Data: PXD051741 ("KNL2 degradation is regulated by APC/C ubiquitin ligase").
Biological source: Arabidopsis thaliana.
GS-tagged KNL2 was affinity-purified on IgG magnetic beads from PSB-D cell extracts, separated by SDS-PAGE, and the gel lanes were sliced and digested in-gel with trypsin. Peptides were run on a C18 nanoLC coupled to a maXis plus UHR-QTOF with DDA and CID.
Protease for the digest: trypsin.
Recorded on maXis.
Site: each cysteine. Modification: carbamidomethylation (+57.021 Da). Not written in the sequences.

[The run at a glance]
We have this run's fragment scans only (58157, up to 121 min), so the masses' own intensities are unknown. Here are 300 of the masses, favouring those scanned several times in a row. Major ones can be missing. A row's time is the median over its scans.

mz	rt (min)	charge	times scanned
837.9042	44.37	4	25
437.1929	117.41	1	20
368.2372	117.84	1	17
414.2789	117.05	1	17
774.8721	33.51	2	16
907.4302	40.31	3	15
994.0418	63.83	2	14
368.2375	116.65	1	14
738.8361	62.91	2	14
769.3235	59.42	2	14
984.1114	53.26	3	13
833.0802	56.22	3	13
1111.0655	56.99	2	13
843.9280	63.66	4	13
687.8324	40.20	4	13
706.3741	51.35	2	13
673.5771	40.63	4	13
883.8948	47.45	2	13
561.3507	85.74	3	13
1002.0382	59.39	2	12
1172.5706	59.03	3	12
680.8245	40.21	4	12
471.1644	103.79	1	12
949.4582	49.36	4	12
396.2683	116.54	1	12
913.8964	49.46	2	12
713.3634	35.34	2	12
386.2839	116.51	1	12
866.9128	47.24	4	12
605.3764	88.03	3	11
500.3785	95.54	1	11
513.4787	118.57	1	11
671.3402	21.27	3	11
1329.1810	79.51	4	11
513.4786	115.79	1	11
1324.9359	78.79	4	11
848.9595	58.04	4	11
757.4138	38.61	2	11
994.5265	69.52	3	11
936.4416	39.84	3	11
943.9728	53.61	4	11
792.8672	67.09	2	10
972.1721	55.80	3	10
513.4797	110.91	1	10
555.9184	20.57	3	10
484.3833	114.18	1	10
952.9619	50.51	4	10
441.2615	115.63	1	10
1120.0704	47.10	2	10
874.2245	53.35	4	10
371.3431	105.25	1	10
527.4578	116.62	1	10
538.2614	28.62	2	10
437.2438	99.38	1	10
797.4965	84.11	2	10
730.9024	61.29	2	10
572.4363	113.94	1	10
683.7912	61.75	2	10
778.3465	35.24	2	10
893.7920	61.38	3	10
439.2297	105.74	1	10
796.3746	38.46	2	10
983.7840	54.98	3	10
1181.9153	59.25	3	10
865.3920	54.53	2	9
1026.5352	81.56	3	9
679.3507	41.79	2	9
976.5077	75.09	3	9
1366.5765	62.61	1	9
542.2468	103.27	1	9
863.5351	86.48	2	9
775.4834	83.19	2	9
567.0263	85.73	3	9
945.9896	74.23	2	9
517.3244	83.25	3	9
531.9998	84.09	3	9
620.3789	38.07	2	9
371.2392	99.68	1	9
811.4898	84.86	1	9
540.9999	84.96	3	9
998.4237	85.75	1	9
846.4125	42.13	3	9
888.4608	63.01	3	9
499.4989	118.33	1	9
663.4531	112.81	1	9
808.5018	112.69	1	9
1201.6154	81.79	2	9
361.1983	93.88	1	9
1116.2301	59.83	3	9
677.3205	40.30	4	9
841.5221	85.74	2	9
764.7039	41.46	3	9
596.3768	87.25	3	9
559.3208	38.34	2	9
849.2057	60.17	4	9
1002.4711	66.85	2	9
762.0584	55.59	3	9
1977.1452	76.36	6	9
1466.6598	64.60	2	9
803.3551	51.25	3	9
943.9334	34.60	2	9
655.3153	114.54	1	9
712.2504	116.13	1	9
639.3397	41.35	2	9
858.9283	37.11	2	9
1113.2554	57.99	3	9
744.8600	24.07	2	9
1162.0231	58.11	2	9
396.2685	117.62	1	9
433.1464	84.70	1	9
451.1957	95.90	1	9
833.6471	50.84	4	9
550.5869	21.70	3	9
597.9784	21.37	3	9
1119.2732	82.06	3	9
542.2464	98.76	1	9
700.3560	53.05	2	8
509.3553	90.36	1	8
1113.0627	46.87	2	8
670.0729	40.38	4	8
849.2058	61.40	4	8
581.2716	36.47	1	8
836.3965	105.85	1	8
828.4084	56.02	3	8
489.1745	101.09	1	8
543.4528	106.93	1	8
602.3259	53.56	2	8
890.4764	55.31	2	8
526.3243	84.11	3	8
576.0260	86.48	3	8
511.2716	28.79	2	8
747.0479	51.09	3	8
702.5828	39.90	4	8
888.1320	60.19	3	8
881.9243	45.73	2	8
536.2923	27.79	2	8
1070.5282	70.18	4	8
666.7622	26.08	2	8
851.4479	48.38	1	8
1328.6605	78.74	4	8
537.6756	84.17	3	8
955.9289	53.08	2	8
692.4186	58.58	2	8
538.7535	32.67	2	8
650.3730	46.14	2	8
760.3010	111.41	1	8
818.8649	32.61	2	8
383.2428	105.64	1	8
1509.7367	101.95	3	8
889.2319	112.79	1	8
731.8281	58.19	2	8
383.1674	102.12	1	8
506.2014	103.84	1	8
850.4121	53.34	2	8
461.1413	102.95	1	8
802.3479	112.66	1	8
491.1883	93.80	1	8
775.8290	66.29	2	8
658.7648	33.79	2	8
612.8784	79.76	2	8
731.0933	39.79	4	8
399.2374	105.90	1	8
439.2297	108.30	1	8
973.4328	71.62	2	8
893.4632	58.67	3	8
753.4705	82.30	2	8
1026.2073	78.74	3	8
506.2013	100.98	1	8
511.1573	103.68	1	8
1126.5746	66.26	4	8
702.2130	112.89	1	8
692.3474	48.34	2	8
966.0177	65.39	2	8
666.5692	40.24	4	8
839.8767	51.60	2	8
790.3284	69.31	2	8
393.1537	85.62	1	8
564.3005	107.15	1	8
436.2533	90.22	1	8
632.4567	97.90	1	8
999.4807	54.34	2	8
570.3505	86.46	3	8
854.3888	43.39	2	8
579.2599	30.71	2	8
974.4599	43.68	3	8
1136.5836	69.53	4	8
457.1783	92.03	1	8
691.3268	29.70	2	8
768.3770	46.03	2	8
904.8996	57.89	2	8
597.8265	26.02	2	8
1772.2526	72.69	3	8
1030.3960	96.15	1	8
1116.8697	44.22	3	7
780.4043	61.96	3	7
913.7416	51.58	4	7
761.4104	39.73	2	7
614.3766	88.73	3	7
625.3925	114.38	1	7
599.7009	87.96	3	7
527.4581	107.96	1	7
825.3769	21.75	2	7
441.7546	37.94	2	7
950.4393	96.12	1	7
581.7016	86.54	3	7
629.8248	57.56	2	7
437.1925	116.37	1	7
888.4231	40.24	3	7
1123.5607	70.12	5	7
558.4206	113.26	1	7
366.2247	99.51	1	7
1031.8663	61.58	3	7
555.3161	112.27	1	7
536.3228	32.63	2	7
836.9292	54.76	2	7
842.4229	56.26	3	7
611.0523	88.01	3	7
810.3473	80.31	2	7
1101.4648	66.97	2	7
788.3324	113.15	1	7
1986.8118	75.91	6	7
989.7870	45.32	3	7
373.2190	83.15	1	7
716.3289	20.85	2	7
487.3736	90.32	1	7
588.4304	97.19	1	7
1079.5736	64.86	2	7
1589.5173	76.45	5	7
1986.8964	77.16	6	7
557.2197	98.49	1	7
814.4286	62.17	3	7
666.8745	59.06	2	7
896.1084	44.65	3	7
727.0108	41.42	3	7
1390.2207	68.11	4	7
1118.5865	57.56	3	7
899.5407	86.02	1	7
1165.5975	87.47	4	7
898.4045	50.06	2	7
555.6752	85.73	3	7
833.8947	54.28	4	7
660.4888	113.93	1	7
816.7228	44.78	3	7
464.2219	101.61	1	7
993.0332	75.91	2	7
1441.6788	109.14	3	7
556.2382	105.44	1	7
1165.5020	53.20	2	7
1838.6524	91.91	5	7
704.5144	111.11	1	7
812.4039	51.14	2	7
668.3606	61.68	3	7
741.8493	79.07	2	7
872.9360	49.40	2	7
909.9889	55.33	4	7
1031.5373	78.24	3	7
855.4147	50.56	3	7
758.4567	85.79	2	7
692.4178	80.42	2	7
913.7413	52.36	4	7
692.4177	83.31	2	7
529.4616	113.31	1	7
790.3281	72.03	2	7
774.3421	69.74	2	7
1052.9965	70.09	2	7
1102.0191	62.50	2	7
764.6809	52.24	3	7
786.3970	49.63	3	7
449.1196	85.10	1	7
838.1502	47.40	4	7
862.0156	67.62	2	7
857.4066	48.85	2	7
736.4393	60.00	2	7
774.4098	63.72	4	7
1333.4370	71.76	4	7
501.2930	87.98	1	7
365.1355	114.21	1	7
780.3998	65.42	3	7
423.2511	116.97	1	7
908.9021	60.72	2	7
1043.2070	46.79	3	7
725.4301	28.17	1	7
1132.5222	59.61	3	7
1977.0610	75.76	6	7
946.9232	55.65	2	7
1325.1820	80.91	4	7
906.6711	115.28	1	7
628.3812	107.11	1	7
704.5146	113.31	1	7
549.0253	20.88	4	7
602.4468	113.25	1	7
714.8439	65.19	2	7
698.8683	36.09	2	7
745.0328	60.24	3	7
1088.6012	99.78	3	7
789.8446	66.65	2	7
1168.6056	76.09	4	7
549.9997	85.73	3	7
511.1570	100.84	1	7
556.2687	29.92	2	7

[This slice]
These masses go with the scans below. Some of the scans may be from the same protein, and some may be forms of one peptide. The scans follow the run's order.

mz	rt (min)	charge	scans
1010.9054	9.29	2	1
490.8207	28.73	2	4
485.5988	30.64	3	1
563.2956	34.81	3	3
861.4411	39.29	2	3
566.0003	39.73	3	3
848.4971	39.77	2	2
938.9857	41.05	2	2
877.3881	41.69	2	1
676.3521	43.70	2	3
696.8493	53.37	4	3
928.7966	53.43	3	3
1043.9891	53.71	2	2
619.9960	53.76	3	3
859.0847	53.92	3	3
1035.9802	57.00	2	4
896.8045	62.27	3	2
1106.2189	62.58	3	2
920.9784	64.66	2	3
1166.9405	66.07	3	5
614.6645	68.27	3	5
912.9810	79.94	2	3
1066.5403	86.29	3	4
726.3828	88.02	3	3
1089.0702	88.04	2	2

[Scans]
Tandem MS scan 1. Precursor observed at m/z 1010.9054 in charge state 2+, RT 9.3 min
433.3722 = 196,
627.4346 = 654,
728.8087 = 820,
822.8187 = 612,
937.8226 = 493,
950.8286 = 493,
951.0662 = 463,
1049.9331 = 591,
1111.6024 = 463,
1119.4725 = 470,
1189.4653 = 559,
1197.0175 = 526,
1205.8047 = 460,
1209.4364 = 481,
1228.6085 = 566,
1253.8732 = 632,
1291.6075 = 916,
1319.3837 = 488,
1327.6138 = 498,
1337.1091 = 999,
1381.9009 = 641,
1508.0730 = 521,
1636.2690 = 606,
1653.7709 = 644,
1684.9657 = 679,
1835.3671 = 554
Fragment annotation: none
Rank 1: no reliable match

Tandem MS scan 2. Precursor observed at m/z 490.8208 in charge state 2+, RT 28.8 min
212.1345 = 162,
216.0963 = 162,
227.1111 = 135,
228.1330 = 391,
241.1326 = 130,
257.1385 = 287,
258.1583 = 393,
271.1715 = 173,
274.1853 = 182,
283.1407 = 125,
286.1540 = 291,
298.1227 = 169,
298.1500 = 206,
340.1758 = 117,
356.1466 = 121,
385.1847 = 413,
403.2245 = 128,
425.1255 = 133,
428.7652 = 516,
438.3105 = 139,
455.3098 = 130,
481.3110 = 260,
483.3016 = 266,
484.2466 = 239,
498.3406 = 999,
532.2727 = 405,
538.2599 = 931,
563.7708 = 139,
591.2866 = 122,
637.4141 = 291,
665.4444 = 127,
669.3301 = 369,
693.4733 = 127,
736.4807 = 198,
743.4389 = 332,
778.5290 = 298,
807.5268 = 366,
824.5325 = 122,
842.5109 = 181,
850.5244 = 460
Fragment annotation: y4+ at 498.3406; b2+ at 228.1330; b4+ at 483.3016; y2-NH3+ at 271.1715; y4-NH3+ at 481.3110; y5-NH3+ at 637.4141; y6-NH3+ at 736.4807; y7-NH3+ at 850.5244; a4+ at 455.3098
Rank 1: LNVRPLLR
Assignment confidence: 90%
Not ruled out: n/a
Protein: 110 kDa U5 small nuclear ribonucleoprotein component CLO (CLO, Q9LNC5) (or a close relative)

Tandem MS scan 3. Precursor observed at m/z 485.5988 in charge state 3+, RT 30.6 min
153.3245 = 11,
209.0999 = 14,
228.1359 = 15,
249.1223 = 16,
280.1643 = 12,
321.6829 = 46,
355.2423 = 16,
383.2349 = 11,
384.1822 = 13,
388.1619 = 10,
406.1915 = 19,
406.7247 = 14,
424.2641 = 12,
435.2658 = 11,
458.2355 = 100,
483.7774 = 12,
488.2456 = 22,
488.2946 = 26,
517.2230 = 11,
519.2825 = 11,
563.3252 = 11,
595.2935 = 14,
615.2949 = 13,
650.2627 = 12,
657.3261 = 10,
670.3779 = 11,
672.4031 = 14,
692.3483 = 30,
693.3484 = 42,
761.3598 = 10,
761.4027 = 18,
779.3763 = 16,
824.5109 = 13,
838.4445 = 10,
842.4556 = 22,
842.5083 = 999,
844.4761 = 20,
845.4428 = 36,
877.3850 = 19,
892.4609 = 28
Fragment annotation: y4+ at 458.2355; y5+ at 595.2935; y6+ at 692.3483; y7+ at 779.3763; y8+ at 892.4609; b2+ at 209.0999; b4+ at 435.2658; b5+ at 563.3252; y7-H2O+ at 761.3598
Rank 1: AHLLQLSPHPEGR
Assignment confidence: 90%
Not ruled out: n/a
Protein: Emb2734 (AXX17_At5g19740, A0A178UQ41)

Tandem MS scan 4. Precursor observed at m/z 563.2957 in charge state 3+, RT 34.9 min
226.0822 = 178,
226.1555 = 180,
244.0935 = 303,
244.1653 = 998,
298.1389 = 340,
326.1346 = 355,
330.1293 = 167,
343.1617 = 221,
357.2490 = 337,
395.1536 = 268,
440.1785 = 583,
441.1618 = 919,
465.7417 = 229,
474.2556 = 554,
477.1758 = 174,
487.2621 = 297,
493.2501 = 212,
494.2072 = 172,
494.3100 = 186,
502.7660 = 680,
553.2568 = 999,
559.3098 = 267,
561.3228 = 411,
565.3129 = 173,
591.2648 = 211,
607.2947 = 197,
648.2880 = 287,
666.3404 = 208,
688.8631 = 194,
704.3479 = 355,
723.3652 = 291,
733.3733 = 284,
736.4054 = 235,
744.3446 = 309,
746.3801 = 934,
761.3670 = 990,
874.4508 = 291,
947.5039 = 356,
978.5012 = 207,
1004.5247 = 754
Fragment annotation: y2+ at 244.1653; y3+ at 357.2490; y4+ at 494.3100; y6+ at 736.4054; y8+ at 947.5039; y8++ at 474.2556; y9+ at 1004.5247; y9++ at 502.7660; y10++ at 559.3098; b2+ at 244.0935; b3+ at 343.1617; y2-H2O+ at 226.1555; y8-NH3++ at 465.7417; b2-H2O+ at 226.0822; b3-NH3+ at 326.1346; b4-H2O+ at 440.1785; b4-NH3+ at 441.1618; b5-H2O+ at 553.2568; b6-H2O+ at 666.3404; b7-H2O+ at 723.3652; int. DVD at 330.1293; int. NQHL at 493.2501; int. NNQH at 494.2072; int. PNNQH at 591.2648; int. PNNQHL at 704.3479
Rank 1: QDVDLLGPNNQHLPK
Assignment confidence: 99%
Not ruled out: n/a
Protein: Emb2734 (AXX17_At5g19740, A0A178UQ41)

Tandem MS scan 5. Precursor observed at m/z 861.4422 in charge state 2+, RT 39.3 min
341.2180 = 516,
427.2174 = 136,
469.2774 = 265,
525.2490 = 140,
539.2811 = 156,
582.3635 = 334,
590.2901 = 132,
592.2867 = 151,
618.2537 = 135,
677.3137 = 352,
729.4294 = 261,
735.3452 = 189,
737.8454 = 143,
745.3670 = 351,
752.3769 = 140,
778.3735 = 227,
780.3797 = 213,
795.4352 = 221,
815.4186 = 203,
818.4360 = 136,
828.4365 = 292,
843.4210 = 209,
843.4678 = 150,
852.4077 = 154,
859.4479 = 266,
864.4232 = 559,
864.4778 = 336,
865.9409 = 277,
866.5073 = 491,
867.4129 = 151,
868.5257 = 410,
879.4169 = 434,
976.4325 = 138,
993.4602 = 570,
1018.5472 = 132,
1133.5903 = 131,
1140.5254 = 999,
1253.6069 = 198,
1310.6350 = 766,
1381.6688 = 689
Fragment annotation: y5+ at 590.2901; y7+ at 778.3735; y8+ at 879.4169; y9+ at 993.4602; y10+ at 1140.5254; y11+ at 1253.6069; y12+ at 1310.6350; y13+ at 1381.6688; b3+ at 341.2180; b5+ at 469.2774; b6+ at 582.3635; b7+ at 729.4294; b8+ at 843.4678; y9-NH3+ at 976.4325
Rank 1: VIQAGLFNTTSTAQDR
Assignment confidence: 99%
Not ruled out: n/a
Protein: Probable ATP-dependent DNA helicase CHR12 (CHR12, F4J9M5) (or a close relative)

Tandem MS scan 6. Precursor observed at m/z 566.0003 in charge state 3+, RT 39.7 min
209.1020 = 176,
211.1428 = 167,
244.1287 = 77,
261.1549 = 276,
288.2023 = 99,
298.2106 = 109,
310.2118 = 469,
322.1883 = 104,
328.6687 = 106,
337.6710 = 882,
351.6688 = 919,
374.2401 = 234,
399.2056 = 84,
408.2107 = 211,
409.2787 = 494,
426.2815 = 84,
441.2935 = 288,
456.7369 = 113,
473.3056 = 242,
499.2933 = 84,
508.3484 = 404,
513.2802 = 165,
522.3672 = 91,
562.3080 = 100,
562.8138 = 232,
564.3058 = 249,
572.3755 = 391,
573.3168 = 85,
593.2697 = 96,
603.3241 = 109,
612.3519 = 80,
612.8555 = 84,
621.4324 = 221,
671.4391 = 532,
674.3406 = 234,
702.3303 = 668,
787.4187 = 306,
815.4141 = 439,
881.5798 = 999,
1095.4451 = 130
Fragment annotation: y2+ at 261.1549; y3+ at 374.2401; y4+ at 473.3056; y5+ at 572.3755; y6+ at 671.4391; y8+ at 881.5798; y8++ at 441.2935; b2+ at 209.1020; b3+ at 322.1883; b6+ at 702.3303; b6++ at 351.6688; b7+ at 815.4141; b7++ at 408.2107; b8++ at 456.7369; b9++ at 513.2802; b10++ at 562.8138; b11++ at 612.3519; y2-NH3+ at 244.1287; b7-H2O++ at 399.2056; a7+ at 787.4187; int. LP at 211.1428; int. VVV at 298.2106; int. PIV at 310.2118; int. PIVV at 409.2787; int. PIVVV at 508.3484; int. PIVVVI at 621.4324; b11++ isotope at 612.8555
Rank 1: HAIQDHLPIVVVINK
Assignment confidence: 99%
Not ruled out: n/a
Protein: 110 kDa U5 small nuclear ribonucleoprotein component CLO (CLO, Q9LNC5) (or a close relative)

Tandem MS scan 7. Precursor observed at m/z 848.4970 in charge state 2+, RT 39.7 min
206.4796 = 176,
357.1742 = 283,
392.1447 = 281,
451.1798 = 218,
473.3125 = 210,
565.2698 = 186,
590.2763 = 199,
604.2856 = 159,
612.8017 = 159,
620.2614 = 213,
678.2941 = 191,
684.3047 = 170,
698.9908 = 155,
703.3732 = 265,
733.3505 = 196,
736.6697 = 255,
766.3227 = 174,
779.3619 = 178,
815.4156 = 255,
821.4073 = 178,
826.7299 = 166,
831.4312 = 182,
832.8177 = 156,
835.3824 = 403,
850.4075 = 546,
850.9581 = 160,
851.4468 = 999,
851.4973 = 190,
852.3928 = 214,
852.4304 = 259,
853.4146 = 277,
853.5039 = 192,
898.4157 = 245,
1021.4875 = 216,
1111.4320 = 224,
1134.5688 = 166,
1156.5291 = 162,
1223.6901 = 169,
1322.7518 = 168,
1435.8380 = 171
Fragment annotation: y4+ at 473.3125; b5+ at 565.2698; b7+ at 815.4156; b11+ at 1223.6901; b12+ at 1322.7518; b13+ at 1435.8380
Rank 1: HAIQDHLPIVVVINK
Assignment confidence: 90%
Not ruled out: n/a
Protein: 110 kDa U5 small nuclear ribonucleoprotein component CLO (CLO, Q9LNC5) (or a close relative)

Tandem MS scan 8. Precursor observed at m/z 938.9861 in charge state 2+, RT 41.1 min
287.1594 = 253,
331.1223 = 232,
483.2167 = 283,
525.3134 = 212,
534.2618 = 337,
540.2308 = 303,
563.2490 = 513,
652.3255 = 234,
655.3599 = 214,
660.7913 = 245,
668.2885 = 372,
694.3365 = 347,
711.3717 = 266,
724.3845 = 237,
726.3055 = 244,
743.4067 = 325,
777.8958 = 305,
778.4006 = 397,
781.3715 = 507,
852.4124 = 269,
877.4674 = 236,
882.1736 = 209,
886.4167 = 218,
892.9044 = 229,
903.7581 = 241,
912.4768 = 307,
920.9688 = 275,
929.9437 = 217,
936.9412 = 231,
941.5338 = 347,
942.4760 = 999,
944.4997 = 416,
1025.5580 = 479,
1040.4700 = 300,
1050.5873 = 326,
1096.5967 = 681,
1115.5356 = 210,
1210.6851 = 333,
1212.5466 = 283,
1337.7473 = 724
Fragment annotation: y5+ at 540.2308; y6+ at 668.2885; y7+ at 781.3715; y8+ at 852.4124; b8+ at 912.4768; b9+ at 1025.5580; b10+ at 1096.5967; b12+ at 1337.7473; b14-NH3++ at 777.8958; b16-H2O++ at 877.4674; int. PEQQ at 483.2167; b14-NH3++ isotope at 778.4006
Rank 1: STLKPEQQLALQSM(ox)LSS
Assignment confidence: 90%
Not ruled out: n/a
Protein: Emb2734 (AXX17_At5g19740, A0A178UQ41)

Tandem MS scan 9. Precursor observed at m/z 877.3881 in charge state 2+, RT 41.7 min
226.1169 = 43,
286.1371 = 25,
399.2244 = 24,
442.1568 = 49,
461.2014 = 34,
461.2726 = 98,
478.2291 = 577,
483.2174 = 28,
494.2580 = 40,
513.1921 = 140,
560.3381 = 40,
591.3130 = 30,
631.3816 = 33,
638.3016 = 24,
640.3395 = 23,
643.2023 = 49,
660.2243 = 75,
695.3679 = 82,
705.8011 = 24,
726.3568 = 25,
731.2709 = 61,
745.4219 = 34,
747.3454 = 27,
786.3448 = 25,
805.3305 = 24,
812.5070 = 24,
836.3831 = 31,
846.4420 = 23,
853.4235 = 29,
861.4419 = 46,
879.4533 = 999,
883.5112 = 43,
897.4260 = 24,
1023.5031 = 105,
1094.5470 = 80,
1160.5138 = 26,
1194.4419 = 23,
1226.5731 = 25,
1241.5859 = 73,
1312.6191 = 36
Fragment annotation: y5+ at 461.2726; y6+ at 560.3381; y7+ at 631.3816; y8+ at 745.4219; y10+ at 1023.5031; y11+ at 1094.5470; y12+ at 1241.5859; y13+ at 1312.6191; b4+ at 442.1568; b5+ at 513.1921; b6+ at 660.2243; b7+ at 731.2709; b11+ at 1194.4419; b6-NH3+ at 643.2023
Rank 1: (pyro)-QSENAM(ox)AYDNAVSAVGK
Assignment confidence: 99%
Not ruled out: n/a
Protein: Emb2734 (AXX17_At5g19740, A0A178UQ41)

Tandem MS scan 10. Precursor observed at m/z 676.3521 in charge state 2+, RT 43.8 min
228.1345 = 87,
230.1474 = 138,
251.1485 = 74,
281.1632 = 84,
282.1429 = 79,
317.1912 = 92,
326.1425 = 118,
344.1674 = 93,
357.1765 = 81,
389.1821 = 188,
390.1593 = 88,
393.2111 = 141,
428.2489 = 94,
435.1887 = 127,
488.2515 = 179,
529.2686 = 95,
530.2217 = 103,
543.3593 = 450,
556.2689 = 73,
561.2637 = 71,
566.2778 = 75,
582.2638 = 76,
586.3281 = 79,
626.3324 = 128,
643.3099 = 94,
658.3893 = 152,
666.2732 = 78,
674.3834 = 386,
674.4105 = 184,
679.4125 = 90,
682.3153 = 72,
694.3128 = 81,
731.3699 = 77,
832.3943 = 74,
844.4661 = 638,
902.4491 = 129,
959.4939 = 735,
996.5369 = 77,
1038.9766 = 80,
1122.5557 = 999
Fragment annotation: y3+ at 317.1912; y5+ at 543.3593; y6+ at 658.3893; y7+ at 844.4661; y8+ at 959.4939; y9+ at 1122.5557; b2+ at 230.1474; b3+ at 393.2111; b5+ at 694.3128; int. DWDL at 530.2217
Rank 1: TKYDWDLLAAR
Assignment confidence: 99%
Not ruled out: n/a
Protein: 110 kDa U5 small nuclear ribonucleoprotein component CLO (CLO, Q9LNC5) (or a close relative)

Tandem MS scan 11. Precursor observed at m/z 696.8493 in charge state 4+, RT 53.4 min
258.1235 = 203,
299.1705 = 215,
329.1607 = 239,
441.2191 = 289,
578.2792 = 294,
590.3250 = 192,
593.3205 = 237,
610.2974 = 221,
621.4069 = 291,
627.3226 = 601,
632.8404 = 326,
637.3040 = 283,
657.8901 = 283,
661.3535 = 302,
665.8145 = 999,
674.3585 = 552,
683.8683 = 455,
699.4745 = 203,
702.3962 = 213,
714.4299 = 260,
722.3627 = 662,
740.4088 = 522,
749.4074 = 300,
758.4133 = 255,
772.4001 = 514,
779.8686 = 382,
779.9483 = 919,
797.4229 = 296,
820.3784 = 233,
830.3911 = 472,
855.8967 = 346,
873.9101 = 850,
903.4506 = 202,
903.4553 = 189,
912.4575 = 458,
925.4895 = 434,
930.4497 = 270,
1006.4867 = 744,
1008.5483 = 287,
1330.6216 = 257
Fragment annotation: y3+ at 441.2191; y4+ at 578.2792; y6+ at 820.3784; y10++ at 637.3040; y11+ at 1330.6216; y11++ at 665.8145; y12++ at 722.3627; y13++ at 779.8686; y14++ at 830.3911; y15++ at 873.9101; y16++ at 930.4497; b2+ at 258.1235; b3+ at 329.1607; b6+ at 627.3226; b7+ at 740.4088; b8+ at 797.4229; b9+ at 925.4895; b6-NH3+ at 610.2974; int. AIN at 299.1705
Rank 1: WAAINAIGQLSTDLGPDLQNQHHER
Assignment confidence: 99%
Not ruled out: n/a
Protein: Emb2734 (AXX17_At5g19740, A0A178UQ41)

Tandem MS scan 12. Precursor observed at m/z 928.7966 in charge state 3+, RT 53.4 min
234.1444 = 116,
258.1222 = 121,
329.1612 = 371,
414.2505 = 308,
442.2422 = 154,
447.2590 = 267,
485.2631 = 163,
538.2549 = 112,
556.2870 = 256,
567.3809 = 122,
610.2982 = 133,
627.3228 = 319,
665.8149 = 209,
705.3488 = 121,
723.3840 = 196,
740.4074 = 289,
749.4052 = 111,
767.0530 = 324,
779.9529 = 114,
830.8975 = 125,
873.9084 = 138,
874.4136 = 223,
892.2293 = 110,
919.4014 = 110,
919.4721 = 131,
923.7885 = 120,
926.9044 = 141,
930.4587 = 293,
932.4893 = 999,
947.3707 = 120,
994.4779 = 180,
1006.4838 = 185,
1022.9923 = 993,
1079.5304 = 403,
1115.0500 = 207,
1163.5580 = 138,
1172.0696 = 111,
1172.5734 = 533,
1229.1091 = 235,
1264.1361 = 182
Same neutral mass as scan 11, in a different charge state and at about the same time. Shared peaks include that scan's b2+, b3+, b6+, b7+, y11++, y15++ and y16++.
Fragment annotation: y11++ at 665.8149; y15++ at 873.9084; y16++ at 930.4587; y17++ at 994.4779; y18++ at 1022.9923; y19++ at 1079.5304; y20++ at 1115.0500; y21++ at 1172.0696; y23++ at 1264.1361; b2+ at 258.1222; b3+ at 329.1612; b4+ at 442.2422; b5+ at 556.2870; b6+ at 627.3228; b7+ at 740.4074; b22++ at 1172.5734; y21-NH3++ at 1163.5580; b6-NH3+ at 610.2982; b7-NH3+ at 723.3840; a4+ at 414.2505; y15++ isotope at 874.4136
Rank 1: WAAINAIGQLSTDLGPDLQNQHHER
Assignment confidence: 90%
Not ruled out: n/a
Protein: Emb2734 (AXX17_At5g19740, A0A178UQ41)

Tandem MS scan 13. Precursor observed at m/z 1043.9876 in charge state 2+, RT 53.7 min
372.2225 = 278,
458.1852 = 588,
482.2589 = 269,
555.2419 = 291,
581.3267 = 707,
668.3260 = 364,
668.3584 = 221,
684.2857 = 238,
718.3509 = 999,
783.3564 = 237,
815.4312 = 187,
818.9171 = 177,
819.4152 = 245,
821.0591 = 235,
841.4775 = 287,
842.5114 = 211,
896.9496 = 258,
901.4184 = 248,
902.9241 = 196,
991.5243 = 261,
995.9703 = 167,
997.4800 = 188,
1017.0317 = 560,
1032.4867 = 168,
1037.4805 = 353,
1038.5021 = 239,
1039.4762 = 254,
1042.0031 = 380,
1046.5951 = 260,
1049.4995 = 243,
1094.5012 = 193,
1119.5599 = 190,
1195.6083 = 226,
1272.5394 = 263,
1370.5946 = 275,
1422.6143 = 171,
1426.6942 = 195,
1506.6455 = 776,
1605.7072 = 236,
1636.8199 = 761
Fragment annotation: y5+ at 555.2419; y6+ at 684.2857; y7+ at 783.3564; y11+ at 1272.5394; y13+ at 1506.6455; y14+ at 1605.7072; y16++ at 901.4184; b5+ at 482.2589; b6+ at 581.3267; b7+ at 668.3584; b8+ at 815.4312; y10-H2O+ at 1094.5012
Rank 1: VADPVVSFCETVVESSSM(ox)K
Assignment confidence: 90%
Not ruled out: n/a
Protein: 110 kDa U5 small nuclear ribonucleoprotein component CLO (CLO, Q9LNC5) (or a close relative)

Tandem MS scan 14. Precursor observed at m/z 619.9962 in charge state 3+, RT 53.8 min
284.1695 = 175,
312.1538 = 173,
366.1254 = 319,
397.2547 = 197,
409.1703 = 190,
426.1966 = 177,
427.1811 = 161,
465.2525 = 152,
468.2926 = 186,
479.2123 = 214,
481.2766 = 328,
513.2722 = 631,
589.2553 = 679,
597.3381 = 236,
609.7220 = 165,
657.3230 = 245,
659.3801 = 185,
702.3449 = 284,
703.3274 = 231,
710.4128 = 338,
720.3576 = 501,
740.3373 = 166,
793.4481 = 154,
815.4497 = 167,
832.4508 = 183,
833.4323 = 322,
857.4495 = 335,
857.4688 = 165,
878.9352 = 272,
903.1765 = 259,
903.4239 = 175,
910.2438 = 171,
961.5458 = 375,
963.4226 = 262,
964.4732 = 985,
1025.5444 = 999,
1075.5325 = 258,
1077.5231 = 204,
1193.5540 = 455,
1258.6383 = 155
Fragment annotation: y2+ at 284.1695; y3+ at 397.2547; y4+ at 468.2926; y5+ at 597.3381; y6+ at 710.4128; y7+ at 857.4495; y9+ at 1025.5444; y9++ at 513.2722; b6+ at 720.3576; b7+ at 833.4323; y7-CH4SO+ at 793.4481; y9-CH4SO+ at 961.5458; y9-CH4SO++ at 481.2766; b3-NH3+ at 312.1538; b4-H2O+ at 426.1966; b4-NH3+ at 427.1811; b5-H2O+ at 589.2553; b6-H2O+ at 702.3449; b6-NH3+ at 703.3274; int. SDY at 366.1254; int. LSDY at 479.2123
Rank 1: QLSDYIIPAM(ox)LEALHK
Assignment confidence: 99%
Not ruled out: n/a
Protein: Emb2734 (AXX17_At5g19740, A0A178UQ41)

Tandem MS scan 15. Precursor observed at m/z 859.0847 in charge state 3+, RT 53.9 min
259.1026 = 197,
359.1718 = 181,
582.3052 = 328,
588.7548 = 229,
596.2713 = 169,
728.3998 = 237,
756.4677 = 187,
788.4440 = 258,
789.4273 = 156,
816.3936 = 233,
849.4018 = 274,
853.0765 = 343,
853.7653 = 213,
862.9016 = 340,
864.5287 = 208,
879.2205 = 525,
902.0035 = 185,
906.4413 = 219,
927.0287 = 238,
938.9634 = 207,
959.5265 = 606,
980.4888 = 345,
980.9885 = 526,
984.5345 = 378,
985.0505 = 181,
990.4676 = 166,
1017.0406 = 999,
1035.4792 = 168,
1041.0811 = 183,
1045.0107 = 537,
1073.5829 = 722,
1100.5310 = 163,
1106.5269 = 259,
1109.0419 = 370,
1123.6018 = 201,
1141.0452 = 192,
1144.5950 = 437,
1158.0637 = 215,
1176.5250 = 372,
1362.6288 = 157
Fragment annotation: y6+ at 816.3936; y8+ at 990.4676; y10+ at 1176.5250; y12+ at 1362.6288; y19++ at 980.4888; y20++ at 1045.0107; y21++ at 1109.0419; b3+ at 359.1718; y21-NH3++ at 1100.5310; parent-H2O+++ at 853.0765; y19++ isotope at 980.9885
Rank 1: QMVQEGALTALASVADSSQEHFQK
Assignment confidence: 90%
Not ruled out: n/a
Protein: Emb2734 (AXX17_At5g19740, A0A178UQ41)

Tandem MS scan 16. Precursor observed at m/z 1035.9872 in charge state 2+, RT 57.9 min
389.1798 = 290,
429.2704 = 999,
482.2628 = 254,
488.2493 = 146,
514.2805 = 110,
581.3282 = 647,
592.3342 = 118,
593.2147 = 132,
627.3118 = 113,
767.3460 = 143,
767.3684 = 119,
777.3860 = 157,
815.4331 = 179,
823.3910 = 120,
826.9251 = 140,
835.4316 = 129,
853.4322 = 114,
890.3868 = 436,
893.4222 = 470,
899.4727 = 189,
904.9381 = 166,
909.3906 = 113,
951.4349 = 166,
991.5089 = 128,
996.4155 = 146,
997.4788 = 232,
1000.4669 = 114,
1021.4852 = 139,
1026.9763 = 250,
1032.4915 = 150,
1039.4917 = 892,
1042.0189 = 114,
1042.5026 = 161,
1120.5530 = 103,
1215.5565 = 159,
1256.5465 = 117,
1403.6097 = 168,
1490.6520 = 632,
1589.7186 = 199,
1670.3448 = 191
Against scan 13, the neutral mass is about 16.00 Da lighter. Recurring here: that scan's b5+, b6+ and b8+. Moved by the same mass, divided by the ion's charge: that scan's y7+ to 767.3684, y11+ to 1256.5465, y13+ to 1490.6520, y14+ to 1589.7186, y16++ to 893.4222.
Fragment annotation: y7+ at 767.3684; y11+ at 1256.5465; y12+ at 1403.6097; y13+ at 1490.6520; y14+ at 1589.7186; y16++ at 893.4222; b5+ at 482.2628; b6+ at 581.3282; b8+ at 815.4331; parent-H2O++ at 1026.9763
Rank 1: VADPVVSFCETVVESSSMK
Assignment confidence: 90%
Not ruled out: n/a
Protein: 110 kDa U5 small nuclear ribonucleoprotein component CLO (CLO, Q9LNC5) (or a close relative)

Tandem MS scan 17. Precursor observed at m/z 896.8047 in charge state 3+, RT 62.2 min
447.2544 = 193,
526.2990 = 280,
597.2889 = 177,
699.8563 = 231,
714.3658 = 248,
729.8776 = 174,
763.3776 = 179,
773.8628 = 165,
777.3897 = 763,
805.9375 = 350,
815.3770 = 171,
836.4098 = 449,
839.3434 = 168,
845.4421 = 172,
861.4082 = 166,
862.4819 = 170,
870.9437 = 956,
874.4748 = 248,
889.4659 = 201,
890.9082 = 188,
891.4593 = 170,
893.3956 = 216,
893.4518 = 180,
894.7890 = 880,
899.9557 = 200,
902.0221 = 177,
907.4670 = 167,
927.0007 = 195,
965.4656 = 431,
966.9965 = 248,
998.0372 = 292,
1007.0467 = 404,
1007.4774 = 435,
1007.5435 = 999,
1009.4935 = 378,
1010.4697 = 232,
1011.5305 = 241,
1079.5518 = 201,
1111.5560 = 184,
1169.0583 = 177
Fragment annotation: y8+ at 836.4098; y9+ at 965.4656; b8+ at 874.4748; b13++ at 699.8563; b15++ at 805.9375; b16++ at 862.4819; b17++ at 927.0007; y13-H2O++ at 729.8776
Rank 1: YRIPVSSAPPGSWVLIEGVDASIM(ox)K
Assignment confidence: 60%
Not ruled out: something else, probability 40%
Protein: 110 kDa U5 small nuclear ribonucleoprotein component CLO (CLO, Q9LNC5) (or a close relative), if the peptide is right

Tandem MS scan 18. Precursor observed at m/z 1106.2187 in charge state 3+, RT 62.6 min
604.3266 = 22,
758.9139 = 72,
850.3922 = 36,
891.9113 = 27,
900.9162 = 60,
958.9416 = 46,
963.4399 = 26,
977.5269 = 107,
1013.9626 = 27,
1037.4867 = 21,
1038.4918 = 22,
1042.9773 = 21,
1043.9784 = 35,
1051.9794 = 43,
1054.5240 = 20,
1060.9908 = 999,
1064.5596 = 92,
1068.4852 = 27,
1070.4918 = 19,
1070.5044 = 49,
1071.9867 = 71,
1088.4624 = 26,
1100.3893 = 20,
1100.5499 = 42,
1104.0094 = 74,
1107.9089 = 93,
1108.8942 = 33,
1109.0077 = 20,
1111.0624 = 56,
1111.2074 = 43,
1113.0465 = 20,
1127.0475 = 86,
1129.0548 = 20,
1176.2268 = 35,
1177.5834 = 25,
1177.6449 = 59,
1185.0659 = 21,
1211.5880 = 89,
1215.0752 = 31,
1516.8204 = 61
Fragment annotation: y6+ at 604.3266; y9+ at 977.5269; y10+ at 1064.5596; y11+ at 1177.6449; y14+ at 1516.8204; y14++ at 758.9139; y21++ at 1185.0659; b16++ at 850.3922; b17++ at 900.9162; b19++ at 1013.9626; b20++ at 1070.5044; b21++ at 1127.0475; b17-H2O++ at 891.9113; parent-NH3+++ at 1100.5499
Rank 1: VQAHAASAVLNFSENCTPEILSPYLDGVVSK
Assignment confidence: 90%
Not ruled out: n/a
Protein: Emb2734 (AXX17_At5g19740, A0A178UQ41)

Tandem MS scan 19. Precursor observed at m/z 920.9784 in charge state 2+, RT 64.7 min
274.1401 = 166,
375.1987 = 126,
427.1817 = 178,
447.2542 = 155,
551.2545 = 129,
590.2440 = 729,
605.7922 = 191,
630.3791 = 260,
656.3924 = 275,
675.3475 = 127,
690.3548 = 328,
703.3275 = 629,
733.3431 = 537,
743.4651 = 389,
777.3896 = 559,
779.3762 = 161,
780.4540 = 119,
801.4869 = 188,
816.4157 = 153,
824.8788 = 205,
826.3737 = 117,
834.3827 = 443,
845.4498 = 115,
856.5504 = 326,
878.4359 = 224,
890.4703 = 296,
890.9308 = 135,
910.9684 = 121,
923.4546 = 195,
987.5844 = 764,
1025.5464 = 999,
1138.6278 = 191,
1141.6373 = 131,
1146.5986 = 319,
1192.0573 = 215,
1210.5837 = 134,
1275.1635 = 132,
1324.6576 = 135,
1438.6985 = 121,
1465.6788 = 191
Against scan 14, this peptide measures about 17.02 Da lighter. The peaks in common include scan 14's y9+. Moved by the same mass: that scan's b6+ to 703.3275, b7+ to 816.4157.
Fragment annotation: y9+ at 1025.5464; y10+ at 1138.6278; b4+ at 427.1817; b5+ at 590.2440; b6+ at 703.3275; b7+ at 816.4157
Rank 1: (pyro)-QLSDYIIPAM(ox)LEALHK
Assignment confidence: 90%
Not ruled out: n/a
Protein: Emb2734 (AXX17_At5g19740, A0A178UQ41)

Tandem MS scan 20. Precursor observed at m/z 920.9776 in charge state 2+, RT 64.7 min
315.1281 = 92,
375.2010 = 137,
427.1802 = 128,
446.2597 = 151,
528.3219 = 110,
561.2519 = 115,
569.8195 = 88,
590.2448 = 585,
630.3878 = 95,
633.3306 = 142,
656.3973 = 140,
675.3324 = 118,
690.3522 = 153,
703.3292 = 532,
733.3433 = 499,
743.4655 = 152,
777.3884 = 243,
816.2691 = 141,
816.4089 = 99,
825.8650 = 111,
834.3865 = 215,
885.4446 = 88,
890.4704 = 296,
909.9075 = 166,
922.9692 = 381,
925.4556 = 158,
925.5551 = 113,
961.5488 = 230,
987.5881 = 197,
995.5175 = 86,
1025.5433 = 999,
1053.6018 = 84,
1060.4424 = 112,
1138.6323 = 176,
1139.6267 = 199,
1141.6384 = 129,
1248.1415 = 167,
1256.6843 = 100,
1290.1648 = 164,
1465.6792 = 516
Same precursor as scan 19 and at about the same time. Shared peaks include scan 19's b4+, b5+, b6+, b7+, y9+ and y10+.
Fragment annotation: y9+ at 1025.5433; y10+ at 1138.6323; y10++ at 569.8195; b4+ at 427.1802; b5+ at 590.2448; b6+ at 703.3292; b7+ at 816.4089; y9-CH4SO+ at 961.5488; a6+ at 675.3324; y10+ isotope at 1139.6267
Rank 1: (pyro)-QLSDYIIPAM(ox)LEALHK
Assignment confidence: 90%
Not ruled out: n/a
Protein: Emb2734 (AXX17_At5g19740, A0A178UQ41)

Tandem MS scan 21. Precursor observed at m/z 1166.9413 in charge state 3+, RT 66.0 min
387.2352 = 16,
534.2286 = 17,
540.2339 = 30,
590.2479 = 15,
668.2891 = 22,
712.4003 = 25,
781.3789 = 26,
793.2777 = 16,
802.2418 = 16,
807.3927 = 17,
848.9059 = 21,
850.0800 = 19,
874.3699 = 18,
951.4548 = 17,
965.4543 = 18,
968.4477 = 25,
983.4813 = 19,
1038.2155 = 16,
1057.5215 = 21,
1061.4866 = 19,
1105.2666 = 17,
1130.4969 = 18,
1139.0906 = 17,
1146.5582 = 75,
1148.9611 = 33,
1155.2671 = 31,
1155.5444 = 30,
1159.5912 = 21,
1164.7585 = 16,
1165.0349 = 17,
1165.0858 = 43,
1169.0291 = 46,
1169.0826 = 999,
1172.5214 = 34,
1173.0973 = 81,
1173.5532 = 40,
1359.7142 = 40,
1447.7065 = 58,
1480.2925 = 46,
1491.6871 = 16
Relative to scan 8, the neutral mass is about 1621.84 Da heavier. The peaks in common include scan 8's y5+, y6+ and y7+.
Fragment annotation: y5+ at 540.2339; y6+ at 668.2891; y7+ at 781.3789; y13+ at 1447.7065; b6+ at 712.4003; b25++ at 1359.7142; b27++ at 1480.2925
Rank 1: QLQQTLPPSALASTWSTLKPEQQLALQSM(ox)LSS
Assignment confidence: 60%
Not ruled out: something else, probability 40%
Protein: Emb2734 (AXX17_At5g19740, A0A178UQ41), if the peptide is right

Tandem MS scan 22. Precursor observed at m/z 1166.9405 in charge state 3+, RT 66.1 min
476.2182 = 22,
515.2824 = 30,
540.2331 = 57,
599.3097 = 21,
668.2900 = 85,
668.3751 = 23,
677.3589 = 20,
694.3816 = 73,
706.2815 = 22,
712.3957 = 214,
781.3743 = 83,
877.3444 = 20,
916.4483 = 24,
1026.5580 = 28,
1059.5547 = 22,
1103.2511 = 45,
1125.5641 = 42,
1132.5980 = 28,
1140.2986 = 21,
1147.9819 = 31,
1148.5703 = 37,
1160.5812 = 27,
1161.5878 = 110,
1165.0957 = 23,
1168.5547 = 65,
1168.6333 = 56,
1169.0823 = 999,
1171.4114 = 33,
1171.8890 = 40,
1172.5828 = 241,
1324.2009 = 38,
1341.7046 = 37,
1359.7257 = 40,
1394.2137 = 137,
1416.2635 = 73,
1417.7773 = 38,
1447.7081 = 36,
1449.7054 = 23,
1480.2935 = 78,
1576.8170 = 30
Relative to scan 8, this peptide measures about 1621.84 Da heavier. Recurring here: scan 8's y5+, y6+ and y7+.
Fragment annotation: y5+ at 540.2331; y6+ at 668.2900; y7+ at 781.3743; y13+ at 1447.7081; y21++ at 1161.5878; y26++ at 1394.2137; b5+ at 599.3097; b6+ at 712.3957; b19++ at 1026.5580; b24++ at 1324.2009; b25++ at 1359.7257; b26++ at 1416.2635; b27++ at 1480.2935; b6-H2O+ at 694.3816; int. LQSM(ox) at 476.2182
Rank 1: QLQQTLPPSALASTWSTLKPEQQLALQSM(ox)LSS
Assignment confidence: 90%
Not ruled out: n/a
Protein: Emb2734 (AXX17_At5g19740, A0A178UQ41)

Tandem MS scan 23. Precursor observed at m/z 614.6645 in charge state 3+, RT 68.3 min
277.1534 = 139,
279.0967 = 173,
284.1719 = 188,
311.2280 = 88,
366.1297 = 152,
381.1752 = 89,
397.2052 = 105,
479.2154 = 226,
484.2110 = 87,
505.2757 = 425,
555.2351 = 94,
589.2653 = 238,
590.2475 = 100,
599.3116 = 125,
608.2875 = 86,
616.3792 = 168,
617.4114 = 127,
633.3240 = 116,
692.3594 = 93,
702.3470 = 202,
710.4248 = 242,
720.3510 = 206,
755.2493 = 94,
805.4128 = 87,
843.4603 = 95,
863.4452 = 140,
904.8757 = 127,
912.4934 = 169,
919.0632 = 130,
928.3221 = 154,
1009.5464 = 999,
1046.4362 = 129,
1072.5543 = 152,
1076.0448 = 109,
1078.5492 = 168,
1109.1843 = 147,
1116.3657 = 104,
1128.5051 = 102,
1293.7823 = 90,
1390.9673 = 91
Compared with scan 14, this peptide measures about 16.00 Da lighter. Recurring here: that scan's b6+, y2+ and y6+. Shifted by that mass, divided by the ion's charge: that scan's y9+ to 1009.5464, y9++ to 505.2757.
Fragment annotation: y2+ at 284.1719; y6+ at 710.4248; y8+ at 912.4934; y9+ at 1009.5464; y9++ at 505.2757; b6+ at 720.3510; b5-H2O+ at 589.2653; b5-NH3+ at 590.2475; b6-H2O+ at 702.3470; a6+ at 692.3594; int. YI at 277.1534; int. DY at 279.0967; int. SDY at 366.1297; int. LSDY at 479.2154
Rank 1: QLSDYIIPAMLEALHK
Assignment confidence: 90%
Not ruled out: n/a
Protein: Emb2734 (AXX17_At5g19740, A0A178UQ41)

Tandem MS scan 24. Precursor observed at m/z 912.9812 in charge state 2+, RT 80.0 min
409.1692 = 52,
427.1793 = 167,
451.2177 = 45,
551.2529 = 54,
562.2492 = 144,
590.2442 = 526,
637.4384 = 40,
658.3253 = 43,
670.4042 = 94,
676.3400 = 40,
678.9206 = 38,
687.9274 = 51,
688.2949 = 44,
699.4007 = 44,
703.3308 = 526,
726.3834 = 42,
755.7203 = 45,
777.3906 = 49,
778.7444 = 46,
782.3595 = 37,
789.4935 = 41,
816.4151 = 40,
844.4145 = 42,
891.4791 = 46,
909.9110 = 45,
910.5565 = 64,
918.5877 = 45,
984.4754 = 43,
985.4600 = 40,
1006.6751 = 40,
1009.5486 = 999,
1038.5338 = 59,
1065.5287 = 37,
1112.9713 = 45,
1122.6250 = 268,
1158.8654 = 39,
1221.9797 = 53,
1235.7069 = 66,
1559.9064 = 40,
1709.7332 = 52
Relative to scan 20, this peptide measures about 15.99 Da lighter. The peaks in common include scan 20's b4+, b5+, b6+ and b7+. Shifted by that mass: scan 20's y9+ to 1009.5486, y10+ to 1122.6250.
Fragment annotation: y9+ at 1009.5486; y10+ at 1122.6250; y11+ at 1235.7069; b4+ at 427.1793; b5+ at 590.2442; b6+ at 703.3308; b7+ at 816.4151; b4-H2O+ at 409.1692; a5+ at 562.2492
Rank 1: (pyro)-QLSDYIIPAMLEALHK
Assignment confidence: 90%
Not ruled out: n/a
Protein: Emb2734 (AXX17_At5g19740, A0A178UQ41)

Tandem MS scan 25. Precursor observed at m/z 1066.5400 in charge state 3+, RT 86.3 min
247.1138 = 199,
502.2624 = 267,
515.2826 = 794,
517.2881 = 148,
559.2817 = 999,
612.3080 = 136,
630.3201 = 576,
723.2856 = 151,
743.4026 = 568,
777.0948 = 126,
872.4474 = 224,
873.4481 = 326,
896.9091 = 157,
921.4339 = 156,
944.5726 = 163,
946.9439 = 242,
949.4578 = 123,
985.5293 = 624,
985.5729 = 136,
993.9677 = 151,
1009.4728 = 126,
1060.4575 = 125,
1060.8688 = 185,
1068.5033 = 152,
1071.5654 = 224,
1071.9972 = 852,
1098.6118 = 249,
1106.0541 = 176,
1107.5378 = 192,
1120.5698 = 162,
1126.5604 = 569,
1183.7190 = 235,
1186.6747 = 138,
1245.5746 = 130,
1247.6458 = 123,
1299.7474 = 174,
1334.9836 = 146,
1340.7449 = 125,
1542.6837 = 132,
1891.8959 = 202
Fragment annotation: y4+ at 502.2624; y5+ at 559.2817; y6+ at 630.3201; y7+ at 743.4026; y8+ at 872.4474; y9+ at 985.5293; y10+ at 1098.6118; y12+ at 1340.7449; y6-H2O+ at 612.3080; parent-NH3+++ at 1060.8688
Rank 1: TLTESLNNGNEATAQEALELLIELAGTEPR
Assignment confidence: 90%
Not ruled out: n/a
Protein: Emb2734 (AXX17_At5g19740, A0A178UQ41)

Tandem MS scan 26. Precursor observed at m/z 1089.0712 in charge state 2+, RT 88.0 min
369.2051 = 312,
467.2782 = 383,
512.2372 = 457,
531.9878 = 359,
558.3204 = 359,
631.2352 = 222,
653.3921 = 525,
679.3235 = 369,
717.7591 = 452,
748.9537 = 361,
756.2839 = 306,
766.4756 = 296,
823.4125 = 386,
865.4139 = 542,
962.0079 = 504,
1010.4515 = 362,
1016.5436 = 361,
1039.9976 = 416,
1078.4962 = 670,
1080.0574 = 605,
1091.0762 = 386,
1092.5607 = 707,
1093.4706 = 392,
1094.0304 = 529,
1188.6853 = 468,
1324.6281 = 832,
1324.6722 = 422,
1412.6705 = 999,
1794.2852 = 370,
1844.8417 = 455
Fragment annotation: y9+ at 1078.4962; y11+ at 1324.6281; b7+ at 653.3921; b8+ at 766.4756; parent-H2O++ at 1080.0574
Rank 1: IAALNAVISFVQCLANSTER
Assignment confidence: 60%
Not ruled out: something else, probability 40%
Protein: Emb2734 (AXX17_At5g19740, A0A178UQ41), if the peptide is right

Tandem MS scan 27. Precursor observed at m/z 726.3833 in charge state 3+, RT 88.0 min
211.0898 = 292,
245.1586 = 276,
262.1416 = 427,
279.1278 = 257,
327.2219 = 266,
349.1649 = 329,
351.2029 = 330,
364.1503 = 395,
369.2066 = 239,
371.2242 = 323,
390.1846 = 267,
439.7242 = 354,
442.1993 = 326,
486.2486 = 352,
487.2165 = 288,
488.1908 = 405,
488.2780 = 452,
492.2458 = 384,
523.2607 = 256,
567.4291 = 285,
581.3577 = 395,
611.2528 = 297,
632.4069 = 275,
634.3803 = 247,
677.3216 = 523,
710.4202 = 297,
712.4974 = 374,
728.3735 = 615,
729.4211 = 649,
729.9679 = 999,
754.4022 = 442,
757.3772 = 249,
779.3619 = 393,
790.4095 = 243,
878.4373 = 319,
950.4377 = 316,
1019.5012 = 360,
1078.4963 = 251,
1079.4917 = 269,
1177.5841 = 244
Fragment annotation: y4+ at 492.2458; y6+ at 677.3216; y7+ at 790.4095; y8+ at 950.4377; y9+ at 1078.4963; y10+ at 1177.5841; y9+ isotope at 1079.4917
Rank 1: IAALNAVISFVQCLANSTER
Assignment confidence: 90%
Not ruled out: n/a
Protein: Emb2734 (AXX17_At5g19740, A0A178UQ41)

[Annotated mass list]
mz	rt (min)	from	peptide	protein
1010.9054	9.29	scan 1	unknown	-
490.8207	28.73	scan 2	LNVRPLLR	CLO (or a close relative)
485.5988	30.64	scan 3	AHLLQLSPHPEGR	Emb2734 (A0A178UQ41)
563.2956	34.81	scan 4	QDVDLLGPNNQHLPK	Emb2734 (A0A178UQ41)
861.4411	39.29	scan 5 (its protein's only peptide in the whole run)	VIQAGLFNTTSTAQDR	CHR12 (or a close relative) (rests on one peptide)
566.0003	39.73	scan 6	HAIQDHLPIVVVINK	CLO (or a close relative)
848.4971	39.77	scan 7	HAIQDHLPIVVVINK	CLO (or a close relative)
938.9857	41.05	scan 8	STLKPEQQLALQSM(ox)LSS	Emb2734 (A0A178UQ41)
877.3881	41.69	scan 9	(pyro)-QSENAM(ox)AYDNAVSAVGK	Emb2734 (A0A178UQ41)
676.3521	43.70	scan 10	TKYDWDLLAAR	CLO (or a close relative)
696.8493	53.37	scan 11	WAAINAIGQLSTDLGPDLQNQHHER	Emb2734 (A0A178UQ41)
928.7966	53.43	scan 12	WAAINAIGQLSTDLGPDLQNQHHER	Emb2734 (A0A178UQ41)
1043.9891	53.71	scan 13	VADPVVSFCETVVESSSM(ox)K	CLO (or a close relative)
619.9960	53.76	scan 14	QLSDYIIPAM(ox)LEALHK	Emb2734 (A0A178UQ41)
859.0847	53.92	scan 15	QMVQEGALTALASVADSSQEHFQK	Emb2734 (A0A178UQ41)
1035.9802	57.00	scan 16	VADPVVSFCETVVESSSMK	CLO (or a close relative)
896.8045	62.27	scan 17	YRIPVSSAPPGSWVLIEGVDASIM(ox)K (uncertain)	CLO (or a close relative), if the peptide is right
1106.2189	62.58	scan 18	VQAHAASAVLNFSENCTPEILSPYLDGVVSK	Emb2734 (A0A178UQ41)
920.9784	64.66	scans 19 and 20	(pyro)-QLSDYIIPAM(ox)LEALHK	Emb2734 (A0A178UQ41)
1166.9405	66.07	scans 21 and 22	QLQQTLPPSALASTWSTLKPEQQLALQSM(ox)LSS	Emb2734 (A0A178UQ41)
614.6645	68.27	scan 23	QLSDYIIPAMLEALHK	Emb2734 (A0A178UQ41)
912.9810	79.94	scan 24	(pyro)-QLSDYIIPAMLEALHK	Emb2734 (A0A178UQ41)
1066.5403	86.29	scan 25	TLTESLNNGNEATAQEALELLIELAGTEPR	Emb2734 (A0A178UQ41)
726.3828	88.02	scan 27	IAALNAVISFVQCLANSTER	Emb2734 (A0A178UQ41)
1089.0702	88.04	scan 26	IAALNAVISFVQCLANSTER (uncertain)	Emb2734 (A0A178UQ41), if the peptide is right

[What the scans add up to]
- Scans 2, 6, 7, 10, 13 and 16: 4 peptides of 110 kDa U5 small nuclear ribonucleoprotein component CLO (CLO, Q9LNC5). These scans cover residues 256-270, 424-431, 669-687 and 734-744 of its 987 residues. Each could also come from a close relative. Scan 17 may belong here too.
- Scans 3, 4, 8, 9, 11, 12, 14, 15, 18, 19, 20, 22, 23, 24, 25 and 27: 11 peptides of Emb2734 (AXX17_At5g19740, A0A178UQ41). These scans cover residues 62-74, 204-223, 236-265, 437-461, 478-508, 518-541, 764-779, 981-997, 1042-1056 and 1085-1116 of its 1116 residues. Scans 21 and 26 may belong here too.